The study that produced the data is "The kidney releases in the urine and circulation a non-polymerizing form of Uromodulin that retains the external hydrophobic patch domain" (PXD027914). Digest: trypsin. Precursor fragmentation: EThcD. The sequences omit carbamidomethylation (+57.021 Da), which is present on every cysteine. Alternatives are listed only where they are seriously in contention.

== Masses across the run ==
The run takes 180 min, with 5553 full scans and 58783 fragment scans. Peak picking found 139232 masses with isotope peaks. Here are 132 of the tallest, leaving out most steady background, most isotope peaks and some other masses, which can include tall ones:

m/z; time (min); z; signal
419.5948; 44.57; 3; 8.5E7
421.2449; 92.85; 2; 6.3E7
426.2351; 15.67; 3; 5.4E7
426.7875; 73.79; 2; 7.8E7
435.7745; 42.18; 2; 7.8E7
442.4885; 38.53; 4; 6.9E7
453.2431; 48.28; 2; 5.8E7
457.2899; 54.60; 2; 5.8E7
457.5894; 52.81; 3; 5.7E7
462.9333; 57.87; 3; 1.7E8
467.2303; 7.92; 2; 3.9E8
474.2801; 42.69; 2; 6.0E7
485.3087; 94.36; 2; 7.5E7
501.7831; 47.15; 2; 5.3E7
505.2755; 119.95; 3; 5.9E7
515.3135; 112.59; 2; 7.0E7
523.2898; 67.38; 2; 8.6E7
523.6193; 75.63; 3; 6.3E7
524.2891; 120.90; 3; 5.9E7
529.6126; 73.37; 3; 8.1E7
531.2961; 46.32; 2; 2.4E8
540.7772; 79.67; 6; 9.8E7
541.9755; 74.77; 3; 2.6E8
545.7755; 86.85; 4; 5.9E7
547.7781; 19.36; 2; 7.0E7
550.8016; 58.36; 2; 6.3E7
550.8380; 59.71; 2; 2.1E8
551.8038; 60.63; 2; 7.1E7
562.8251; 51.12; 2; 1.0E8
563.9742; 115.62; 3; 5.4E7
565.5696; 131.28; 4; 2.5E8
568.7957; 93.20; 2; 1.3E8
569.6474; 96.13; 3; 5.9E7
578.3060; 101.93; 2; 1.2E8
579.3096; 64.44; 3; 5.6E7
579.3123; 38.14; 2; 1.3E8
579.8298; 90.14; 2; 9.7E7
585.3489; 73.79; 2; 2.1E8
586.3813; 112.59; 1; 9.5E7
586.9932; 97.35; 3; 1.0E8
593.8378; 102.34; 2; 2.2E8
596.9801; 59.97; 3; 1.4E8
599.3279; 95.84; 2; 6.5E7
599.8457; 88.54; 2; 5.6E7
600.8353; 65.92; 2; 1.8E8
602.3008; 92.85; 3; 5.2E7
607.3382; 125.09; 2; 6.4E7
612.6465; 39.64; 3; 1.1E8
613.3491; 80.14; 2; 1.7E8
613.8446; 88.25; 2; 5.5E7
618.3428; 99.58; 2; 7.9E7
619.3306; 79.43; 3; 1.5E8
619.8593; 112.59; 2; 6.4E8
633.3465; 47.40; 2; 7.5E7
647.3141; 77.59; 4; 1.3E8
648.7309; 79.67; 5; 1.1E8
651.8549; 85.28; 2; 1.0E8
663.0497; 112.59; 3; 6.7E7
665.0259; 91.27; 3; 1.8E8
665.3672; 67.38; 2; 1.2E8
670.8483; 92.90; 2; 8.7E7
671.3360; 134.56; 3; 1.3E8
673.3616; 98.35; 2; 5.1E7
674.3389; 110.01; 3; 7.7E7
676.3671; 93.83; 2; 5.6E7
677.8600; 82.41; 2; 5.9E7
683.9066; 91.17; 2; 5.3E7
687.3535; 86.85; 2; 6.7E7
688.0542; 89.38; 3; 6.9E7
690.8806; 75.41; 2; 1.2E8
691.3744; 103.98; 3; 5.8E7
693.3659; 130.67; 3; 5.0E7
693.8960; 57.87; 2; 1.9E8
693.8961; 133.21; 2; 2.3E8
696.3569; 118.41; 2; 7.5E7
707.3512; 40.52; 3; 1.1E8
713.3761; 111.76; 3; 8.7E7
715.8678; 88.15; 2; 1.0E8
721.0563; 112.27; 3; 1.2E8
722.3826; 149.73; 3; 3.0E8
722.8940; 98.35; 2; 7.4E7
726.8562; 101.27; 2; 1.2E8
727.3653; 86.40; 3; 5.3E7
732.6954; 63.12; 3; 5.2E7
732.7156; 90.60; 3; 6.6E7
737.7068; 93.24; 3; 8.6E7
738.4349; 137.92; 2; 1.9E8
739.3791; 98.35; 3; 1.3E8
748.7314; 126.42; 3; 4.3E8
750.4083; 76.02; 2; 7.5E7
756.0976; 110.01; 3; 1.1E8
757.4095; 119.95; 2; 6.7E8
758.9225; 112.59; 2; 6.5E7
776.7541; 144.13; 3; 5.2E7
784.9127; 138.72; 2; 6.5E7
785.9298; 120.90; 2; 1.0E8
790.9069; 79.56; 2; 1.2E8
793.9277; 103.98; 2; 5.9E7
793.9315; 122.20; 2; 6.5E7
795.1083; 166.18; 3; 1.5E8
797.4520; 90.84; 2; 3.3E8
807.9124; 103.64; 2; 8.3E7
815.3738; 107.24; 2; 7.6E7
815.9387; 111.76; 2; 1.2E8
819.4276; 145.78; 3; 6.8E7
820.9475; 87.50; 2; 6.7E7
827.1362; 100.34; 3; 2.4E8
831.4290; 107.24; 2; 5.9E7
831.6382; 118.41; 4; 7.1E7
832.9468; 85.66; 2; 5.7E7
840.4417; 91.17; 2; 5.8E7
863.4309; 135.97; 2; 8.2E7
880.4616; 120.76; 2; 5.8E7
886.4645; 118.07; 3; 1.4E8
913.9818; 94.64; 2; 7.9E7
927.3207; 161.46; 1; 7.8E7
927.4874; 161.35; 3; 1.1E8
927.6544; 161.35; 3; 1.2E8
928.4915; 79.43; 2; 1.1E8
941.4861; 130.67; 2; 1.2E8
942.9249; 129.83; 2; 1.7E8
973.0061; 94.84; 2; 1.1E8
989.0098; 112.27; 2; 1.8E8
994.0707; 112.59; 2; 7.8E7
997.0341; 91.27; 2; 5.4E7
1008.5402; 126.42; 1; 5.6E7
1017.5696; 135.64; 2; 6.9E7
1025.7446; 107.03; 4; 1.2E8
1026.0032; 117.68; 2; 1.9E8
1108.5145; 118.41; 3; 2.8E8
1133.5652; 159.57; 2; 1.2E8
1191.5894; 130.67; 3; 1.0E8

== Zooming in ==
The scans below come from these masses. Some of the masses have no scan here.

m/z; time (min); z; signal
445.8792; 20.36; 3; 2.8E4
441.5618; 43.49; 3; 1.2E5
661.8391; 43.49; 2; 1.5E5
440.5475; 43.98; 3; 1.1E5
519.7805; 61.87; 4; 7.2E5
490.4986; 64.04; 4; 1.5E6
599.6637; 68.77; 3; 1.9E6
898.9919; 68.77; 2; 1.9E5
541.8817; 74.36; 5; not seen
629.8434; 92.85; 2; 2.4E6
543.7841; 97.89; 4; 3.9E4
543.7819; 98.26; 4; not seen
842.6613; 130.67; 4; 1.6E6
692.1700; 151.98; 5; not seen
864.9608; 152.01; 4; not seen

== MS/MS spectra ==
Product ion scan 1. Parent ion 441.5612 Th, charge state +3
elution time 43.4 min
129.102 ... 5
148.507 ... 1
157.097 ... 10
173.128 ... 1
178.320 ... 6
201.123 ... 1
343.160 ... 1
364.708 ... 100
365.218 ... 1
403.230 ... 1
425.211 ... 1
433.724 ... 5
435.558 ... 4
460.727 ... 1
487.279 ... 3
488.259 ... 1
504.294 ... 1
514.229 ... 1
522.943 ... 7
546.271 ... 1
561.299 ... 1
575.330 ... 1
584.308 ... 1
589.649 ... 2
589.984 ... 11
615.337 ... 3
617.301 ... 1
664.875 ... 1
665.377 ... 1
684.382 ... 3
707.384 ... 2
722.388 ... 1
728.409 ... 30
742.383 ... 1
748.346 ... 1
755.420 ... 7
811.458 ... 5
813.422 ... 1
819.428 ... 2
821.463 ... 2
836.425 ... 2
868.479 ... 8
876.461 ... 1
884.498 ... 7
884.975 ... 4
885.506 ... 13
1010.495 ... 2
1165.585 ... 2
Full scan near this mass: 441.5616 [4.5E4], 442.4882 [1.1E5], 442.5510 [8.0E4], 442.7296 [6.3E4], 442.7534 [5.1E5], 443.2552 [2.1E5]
Assigned peaks:
435.558 → p-H2O^3
1165.585 → c11
836.425 → c8
707.384 → c7
617.301 → z5
748.346 → y6
403.230 → y3
504.294 → b5
575.330 → b6
460.727 → b9^2
488.259 → z4
584.308 → y11-H2O^2
Assignment: HGVPLADETLDR
ID confidence: 0.90
Close rivals: none

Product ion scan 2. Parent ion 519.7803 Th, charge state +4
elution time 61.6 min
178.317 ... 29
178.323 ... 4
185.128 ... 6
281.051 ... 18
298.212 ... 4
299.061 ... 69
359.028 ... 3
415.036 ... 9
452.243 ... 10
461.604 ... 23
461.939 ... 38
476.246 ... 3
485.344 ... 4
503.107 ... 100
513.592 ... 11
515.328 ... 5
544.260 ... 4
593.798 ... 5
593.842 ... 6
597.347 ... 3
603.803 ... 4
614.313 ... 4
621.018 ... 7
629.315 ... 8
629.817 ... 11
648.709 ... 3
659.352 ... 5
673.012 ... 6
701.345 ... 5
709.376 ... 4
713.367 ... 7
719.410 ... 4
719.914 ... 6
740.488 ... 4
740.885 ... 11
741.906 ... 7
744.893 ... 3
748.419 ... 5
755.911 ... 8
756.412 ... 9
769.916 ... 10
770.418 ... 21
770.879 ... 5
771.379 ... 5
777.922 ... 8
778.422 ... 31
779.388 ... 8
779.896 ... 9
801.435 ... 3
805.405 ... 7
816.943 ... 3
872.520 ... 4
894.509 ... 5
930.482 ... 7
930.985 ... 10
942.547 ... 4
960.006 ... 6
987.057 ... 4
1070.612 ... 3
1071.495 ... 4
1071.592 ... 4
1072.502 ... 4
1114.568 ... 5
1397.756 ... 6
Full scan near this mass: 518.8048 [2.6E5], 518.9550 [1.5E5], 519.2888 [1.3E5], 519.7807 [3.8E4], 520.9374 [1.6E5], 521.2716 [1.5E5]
Assigned peaks:
740.885 → c15^2
930.985 → z18^2 isotope
930.482 → z18^2
805.405 → c16^2
960.006 → c19^2
659.352 → c14^2
872.520 → c9
709.376 → z13^2
597.347 → z5
476.246 → c5
801.435 → z15^2
744.893 → z14^2
Assignment: LSNGSLAIVHHGGGYEVIPR
ID confidence: 0.90
Close rivals: none

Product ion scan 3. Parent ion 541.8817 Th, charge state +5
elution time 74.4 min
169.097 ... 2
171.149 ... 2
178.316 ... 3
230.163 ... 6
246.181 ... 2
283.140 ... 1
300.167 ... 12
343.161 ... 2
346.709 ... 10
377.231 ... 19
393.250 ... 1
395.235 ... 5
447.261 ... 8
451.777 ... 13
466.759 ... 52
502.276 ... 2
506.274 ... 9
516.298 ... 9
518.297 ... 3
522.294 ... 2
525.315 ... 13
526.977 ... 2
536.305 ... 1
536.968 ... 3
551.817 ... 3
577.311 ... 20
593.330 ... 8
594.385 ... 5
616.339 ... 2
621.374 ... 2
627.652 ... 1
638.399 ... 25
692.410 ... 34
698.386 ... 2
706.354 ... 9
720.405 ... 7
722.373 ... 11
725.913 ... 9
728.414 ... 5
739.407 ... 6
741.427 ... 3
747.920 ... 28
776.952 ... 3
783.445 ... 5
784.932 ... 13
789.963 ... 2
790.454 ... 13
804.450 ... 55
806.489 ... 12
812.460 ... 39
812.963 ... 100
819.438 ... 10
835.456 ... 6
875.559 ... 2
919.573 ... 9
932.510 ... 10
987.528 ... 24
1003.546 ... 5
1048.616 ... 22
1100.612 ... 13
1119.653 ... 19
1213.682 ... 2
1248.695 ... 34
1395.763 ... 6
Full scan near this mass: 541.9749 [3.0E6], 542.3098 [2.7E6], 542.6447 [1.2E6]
Assigned peaks: no ion series assigned
Assignment: unassigned
Some peaks fit a peptide that may have been co-isolated: APNKPLAPLEAEFVK (3+), giving b2 169.097, y2 246.181, b3 283.140, y3 393.250, y4 522.294, y5 593.330, b6 621.374, b7 692.410, y6 722.373, y7 835.456, y8 932.510, y9 1003.546, y11 1213.682

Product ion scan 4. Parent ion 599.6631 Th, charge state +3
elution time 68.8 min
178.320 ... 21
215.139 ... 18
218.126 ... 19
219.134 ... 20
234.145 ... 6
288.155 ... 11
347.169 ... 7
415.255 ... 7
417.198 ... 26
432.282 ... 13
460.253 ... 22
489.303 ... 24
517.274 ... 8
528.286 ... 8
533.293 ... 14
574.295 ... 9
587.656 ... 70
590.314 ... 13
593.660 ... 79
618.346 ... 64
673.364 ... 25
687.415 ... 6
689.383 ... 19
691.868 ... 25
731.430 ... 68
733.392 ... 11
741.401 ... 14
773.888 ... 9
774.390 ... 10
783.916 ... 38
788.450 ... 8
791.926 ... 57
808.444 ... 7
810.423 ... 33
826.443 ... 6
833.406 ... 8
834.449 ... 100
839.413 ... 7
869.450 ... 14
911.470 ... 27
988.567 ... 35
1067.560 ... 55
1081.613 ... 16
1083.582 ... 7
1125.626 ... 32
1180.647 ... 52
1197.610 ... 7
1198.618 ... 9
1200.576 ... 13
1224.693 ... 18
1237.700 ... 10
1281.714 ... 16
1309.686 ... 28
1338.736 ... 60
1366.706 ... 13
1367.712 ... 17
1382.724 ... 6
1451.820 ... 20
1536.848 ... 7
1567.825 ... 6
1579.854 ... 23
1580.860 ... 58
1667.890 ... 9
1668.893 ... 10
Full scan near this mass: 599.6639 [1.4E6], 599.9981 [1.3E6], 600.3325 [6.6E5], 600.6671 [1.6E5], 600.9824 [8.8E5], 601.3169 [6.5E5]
Assigned peaks:
834.449 → c17^2
593.660 → p-H2O^3
731.430 → c7
618.346 → c6
1338.736 → c14
1580.860 → c16
791.926 → y16^2
1067.560 → z11
1180.647 → z12
783.916 → z16^2
988.567 → c10
810.423 → z8
1125.626 → c11
1309.686 → z13
911.470 → z9
673.364 → z7
691.868 → y14^2
489.303 → c5
1579.854 → c16-H
460.253 → z4
219.134 → z2+H
1451.820 → c15
689.383 → y7
218.126 → z2
215.139 → b2
1224.693 → c12
1367.712 → z14+H
1281.714 → c13
741.401 → y15^2
533.293 → y5
432.282 → c4
590.314 → y6
1366.706 → z14
733.392 → z15^2
1668.893 → c17 isotope
574.295 → z6
1667.890 → c17
788.450 → c8
528.286 → y16^3
517.274 → z5
1083.582 → y11
415.255 → b4
347.169 → z3
1382.724 → y14
234.145 → y2
1567.825 → z16+H
826.443 → y8
Assignment: LTTVGEIGVTHVGGLESK
ID confidence: 0.99
Close rivals: none

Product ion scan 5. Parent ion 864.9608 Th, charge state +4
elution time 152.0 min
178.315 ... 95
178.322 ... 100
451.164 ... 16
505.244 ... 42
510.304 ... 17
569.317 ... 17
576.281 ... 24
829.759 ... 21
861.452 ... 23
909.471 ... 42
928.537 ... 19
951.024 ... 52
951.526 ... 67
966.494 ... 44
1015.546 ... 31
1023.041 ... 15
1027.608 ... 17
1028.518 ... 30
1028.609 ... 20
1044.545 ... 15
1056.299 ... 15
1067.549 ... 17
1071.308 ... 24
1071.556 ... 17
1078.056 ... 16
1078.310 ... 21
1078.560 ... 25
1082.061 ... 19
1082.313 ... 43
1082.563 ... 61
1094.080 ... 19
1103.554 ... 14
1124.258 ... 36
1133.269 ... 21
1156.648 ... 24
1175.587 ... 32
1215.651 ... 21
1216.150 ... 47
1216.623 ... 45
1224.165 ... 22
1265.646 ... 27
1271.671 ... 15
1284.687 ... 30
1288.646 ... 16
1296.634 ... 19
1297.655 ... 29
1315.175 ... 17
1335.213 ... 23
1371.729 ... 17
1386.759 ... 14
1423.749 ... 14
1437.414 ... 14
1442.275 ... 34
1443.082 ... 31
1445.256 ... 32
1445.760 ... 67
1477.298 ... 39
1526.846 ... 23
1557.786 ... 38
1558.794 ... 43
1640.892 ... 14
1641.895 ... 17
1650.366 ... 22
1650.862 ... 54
Assigned peaks:
1445.760 → c25^2 isotope
951.526 → z16^2 isotope
1650.862 → c29^2 isotope
951.024 → z16^2
1216.150 → z20^2 isotope
966.494 → c17^2
1558.794 → c14 isotope
909.471 → c16^2
505.244 → c5
1477.298 → z25^2
1557.786 → c14
1175.587 → c11
1445.256 → c25^2
1015.546 → z17^2
1028.518 → c10
1265.646 → c22^2
576.281 → c6
1156.648 → z10
1526.846 → z13
1650.366 → c29^2
1215.651 → z20^2
1028.609 → z9+H
1094.080 → c19^2
928.537 → z8
569.317 → z5
1027.608 → z9
1315.175 → c23^2
1371.729 → c24^2
1641.895 → z14+H
1044.545 → c18^2
1271.671 → z11
1386.759 → y12
1640.892 → z14
Assignment: AAVMDALTTHFRPEFINRVDEVVIFEPLAR
ID confidence: 0.99
Close rivals: none

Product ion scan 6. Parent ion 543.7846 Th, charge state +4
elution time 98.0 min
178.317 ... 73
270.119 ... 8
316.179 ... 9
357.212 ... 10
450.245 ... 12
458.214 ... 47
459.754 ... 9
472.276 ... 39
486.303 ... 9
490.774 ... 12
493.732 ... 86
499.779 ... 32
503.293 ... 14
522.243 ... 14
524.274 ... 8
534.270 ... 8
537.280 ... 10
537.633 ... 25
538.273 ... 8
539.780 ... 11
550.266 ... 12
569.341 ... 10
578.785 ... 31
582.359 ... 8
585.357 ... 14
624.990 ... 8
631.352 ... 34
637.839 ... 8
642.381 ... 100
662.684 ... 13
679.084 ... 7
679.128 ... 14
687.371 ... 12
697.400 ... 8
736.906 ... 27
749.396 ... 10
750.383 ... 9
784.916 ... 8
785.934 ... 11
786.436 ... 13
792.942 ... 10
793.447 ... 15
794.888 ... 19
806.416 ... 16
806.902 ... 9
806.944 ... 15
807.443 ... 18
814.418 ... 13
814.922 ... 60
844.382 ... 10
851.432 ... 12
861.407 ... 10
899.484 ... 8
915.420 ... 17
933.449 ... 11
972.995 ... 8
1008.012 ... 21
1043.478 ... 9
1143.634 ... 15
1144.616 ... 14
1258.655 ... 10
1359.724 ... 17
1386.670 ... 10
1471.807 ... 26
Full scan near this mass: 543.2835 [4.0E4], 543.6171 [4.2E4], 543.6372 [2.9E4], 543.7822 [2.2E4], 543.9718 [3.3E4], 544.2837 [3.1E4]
Assigned peaks:
1008.012 → c19^2
794.888 → c15^2
662.684 → y18^3
851.432 → c16^2
624.990 → y17^3
Assignment: DALSHFGSGVLSDRELEIAR
ID confidence: 0.85
Close rivals: none

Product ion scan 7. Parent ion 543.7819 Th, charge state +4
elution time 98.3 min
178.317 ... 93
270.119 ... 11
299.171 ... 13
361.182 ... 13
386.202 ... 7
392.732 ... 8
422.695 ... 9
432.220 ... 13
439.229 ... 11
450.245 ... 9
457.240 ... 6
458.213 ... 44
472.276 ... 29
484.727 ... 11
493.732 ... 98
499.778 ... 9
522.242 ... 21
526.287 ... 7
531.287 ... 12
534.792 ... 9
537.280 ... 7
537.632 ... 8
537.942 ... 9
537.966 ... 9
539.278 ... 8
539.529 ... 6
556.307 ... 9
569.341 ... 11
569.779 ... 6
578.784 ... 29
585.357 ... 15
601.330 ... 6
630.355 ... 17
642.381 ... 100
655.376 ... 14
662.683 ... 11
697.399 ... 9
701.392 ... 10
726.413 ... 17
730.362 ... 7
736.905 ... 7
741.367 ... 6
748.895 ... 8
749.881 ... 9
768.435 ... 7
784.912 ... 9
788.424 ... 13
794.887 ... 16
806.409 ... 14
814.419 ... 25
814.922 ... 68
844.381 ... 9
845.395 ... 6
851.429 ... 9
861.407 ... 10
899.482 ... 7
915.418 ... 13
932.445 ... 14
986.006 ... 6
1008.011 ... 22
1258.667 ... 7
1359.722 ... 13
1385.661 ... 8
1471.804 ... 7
The same precursor as scan 6 and at about the same time. Recurring here: that scan's c15^2, c16^2, c19^2 and y18^3.
Assigned peaks:
1008.011 → c19^2
794.887 → c15^2
662.683 → y18^3
851.429 → c16^2
539.278 → p-H2O^4
730.362 → c14^2
601.330 → y10^2
539.529 → p-NH3^4
Assignment: DALSHFGSGVLSDRELEIAR
ID confidence: 0.90
Close rivals: none

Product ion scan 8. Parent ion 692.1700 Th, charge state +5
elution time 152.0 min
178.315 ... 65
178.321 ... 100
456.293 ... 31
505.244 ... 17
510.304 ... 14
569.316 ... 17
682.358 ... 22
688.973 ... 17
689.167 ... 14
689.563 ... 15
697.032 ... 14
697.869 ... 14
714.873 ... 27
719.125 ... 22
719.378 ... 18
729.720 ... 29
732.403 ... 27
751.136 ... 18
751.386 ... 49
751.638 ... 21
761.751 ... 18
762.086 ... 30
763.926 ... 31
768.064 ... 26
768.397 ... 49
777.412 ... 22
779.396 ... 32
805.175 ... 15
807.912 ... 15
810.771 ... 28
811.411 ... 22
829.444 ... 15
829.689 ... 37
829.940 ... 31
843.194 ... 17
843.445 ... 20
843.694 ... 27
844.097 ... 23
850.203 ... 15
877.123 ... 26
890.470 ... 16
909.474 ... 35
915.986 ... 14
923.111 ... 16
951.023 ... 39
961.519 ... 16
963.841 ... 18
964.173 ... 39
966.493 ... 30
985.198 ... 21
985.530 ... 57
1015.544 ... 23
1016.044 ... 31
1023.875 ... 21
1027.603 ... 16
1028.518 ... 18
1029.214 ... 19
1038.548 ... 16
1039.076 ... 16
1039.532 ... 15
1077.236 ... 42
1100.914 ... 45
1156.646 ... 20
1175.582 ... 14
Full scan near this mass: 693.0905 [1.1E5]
Same neutral mass as scan 5, at another charge and at about the same time. Recurring here: that scan's c11, c16^2, c17^2, z5, z9, z10, z16^2 and z17^2.
Assigned peaks:
985.530 → z25^3 isotope
768.397 → c20^3 isotope
951.023 → z16^2
964.173 → c25^3 isotope
909.474 → c16^2
779.396 → c14^2
763.926 → z13^2
1016.044 → z17^2 isotope
456.293 → y4
966.493 → c17^2
762.086 → z19^3 isotope
729.720 → c19^3
810.771 → z20^3
714.873 → c13^2
732.403 → y6
768.064 → c20^3
877.123 → c23^3
844.097 → c22^3
1015.544 → z17^2
985.198 → z25^3
1156.646 → z10
1028.518 → c10
963.841 → c25^3
761.751 → z19^3
569.316 → z5
505.244 → c5
961.519 → z24^3
1027.603 → z9
1175.582 → c11
Assignment: AAVMDALTTHFRPEFINRVDEVVIFEPLAR
ID confidence: 0.99
Close rivals: none

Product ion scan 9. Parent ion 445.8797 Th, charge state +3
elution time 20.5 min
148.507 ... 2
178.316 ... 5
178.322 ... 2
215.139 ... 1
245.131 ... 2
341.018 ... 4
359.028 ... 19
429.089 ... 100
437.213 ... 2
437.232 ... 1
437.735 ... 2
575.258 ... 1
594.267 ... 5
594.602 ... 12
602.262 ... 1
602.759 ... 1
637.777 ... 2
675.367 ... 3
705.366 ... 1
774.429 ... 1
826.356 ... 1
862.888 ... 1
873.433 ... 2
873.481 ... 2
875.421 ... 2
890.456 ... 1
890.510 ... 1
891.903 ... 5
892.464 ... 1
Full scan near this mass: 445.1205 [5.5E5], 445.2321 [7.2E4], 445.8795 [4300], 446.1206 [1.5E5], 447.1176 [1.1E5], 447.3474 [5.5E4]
Assigned peaks: no ion series assigned
Assignment: DLDRDVAGEM[+15.9949]AK
ID confidence: 0.60
Close rivals: none

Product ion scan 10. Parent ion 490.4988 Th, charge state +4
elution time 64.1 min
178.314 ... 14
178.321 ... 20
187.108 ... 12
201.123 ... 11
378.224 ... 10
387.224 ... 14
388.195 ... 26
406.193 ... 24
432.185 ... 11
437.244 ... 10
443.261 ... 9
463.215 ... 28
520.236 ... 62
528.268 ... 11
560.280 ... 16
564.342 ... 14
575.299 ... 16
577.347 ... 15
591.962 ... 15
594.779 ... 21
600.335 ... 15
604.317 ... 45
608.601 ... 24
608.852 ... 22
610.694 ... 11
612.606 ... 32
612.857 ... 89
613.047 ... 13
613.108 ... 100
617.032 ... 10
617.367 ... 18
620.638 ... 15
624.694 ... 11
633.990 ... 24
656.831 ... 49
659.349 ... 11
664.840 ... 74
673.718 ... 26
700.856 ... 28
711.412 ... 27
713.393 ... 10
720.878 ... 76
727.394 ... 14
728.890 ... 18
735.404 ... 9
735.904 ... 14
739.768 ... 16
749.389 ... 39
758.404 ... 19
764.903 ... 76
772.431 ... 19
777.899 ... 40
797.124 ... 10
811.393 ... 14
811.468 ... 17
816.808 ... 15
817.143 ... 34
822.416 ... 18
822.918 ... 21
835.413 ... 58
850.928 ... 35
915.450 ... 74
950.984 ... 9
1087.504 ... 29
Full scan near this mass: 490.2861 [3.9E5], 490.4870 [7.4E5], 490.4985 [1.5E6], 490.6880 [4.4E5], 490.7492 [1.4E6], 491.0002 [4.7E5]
Assigned peaks:
764.903 → c14^2
720.878 → z12^2
664.840 → y11^2
915.450 → c17^2
520.236 → c6
835.413 → z15^2
656.831 → z11^2
777.899 → z14^2
749.389 → z13^2
850.928 → c16^2
1087.504 → c10
463.215 → c5
700.856 → c13^2
406.193 → c4
822.918 → c15^2 isotope
594.779 → c11^2
772.431 → z7
728.890 → y12^2
822.416 → c15^2
560.280 → z5
575.299 → z10^2
620.638 → y17^3
811.393 → c8
187.108 → b2
659.349 → z6
432.185 → z4
437.244 → z8^2
Assignment: VSSDGGKYFETLVKDGEK
ID confidence: 0.99
Close rivals: none

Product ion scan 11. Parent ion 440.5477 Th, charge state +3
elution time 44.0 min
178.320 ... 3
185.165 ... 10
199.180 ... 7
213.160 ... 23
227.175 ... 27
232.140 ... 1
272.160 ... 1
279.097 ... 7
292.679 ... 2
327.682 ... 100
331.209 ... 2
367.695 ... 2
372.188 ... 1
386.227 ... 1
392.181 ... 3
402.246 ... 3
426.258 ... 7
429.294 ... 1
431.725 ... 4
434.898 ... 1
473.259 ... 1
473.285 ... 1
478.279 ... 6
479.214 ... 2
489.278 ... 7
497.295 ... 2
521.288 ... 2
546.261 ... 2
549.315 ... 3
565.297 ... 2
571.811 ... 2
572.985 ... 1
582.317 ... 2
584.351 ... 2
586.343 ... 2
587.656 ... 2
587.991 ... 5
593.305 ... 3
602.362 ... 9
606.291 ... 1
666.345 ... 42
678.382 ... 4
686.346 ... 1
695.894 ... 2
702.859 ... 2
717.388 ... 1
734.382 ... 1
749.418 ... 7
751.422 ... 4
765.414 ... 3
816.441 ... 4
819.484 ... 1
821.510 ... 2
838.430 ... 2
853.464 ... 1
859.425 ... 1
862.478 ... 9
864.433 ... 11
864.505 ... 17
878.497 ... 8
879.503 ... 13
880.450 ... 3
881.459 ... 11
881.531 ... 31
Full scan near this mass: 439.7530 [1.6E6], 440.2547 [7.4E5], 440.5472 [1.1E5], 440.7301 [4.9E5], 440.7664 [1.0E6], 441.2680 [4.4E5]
Assigned peaks:
546.261 → y10^2
606.291 → y6
859.425 → c8
Assignment: DLDRDVAGEMAK
ID confidence: 0.90
Close rivals: none
Probably co-isolated: YDLSAVGR (2+), giving y2 232.140, b2 279.097, y3 331.209, b3 392.181, y4 402.246, b4 479.214, y5 489.278, y6 602.362, y7 717.388

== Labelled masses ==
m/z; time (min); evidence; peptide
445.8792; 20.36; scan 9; DLDRDVAGEM[+15.9949]AK (uncertain)
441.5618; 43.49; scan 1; HGVPLADETLDR
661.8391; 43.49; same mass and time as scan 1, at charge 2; HGVPLADETLDR
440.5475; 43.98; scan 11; DLDRDVAGEMAK
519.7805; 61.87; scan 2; LSNGSLAIVHHGGGYEVIPR
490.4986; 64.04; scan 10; VSSDGGKYFETLVKDGEK
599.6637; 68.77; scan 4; LTTVGEIGVTHVGGLESK
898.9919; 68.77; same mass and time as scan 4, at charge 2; LTTVGEIGVTHVGGLESK
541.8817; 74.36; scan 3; unknown
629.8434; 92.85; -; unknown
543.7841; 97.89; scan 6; DALSHFGSGVLSDRELEIAR
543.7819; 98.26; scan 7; DALSHFGSGVLSDRELEIAR
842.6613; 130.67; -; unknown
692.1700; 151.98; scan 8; AAVMDALTTHFRPEFINRVDEVVIFEPLAR
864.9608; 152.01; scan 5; AAVMDALTTHFRPEFINRVDEVVIFEPLAR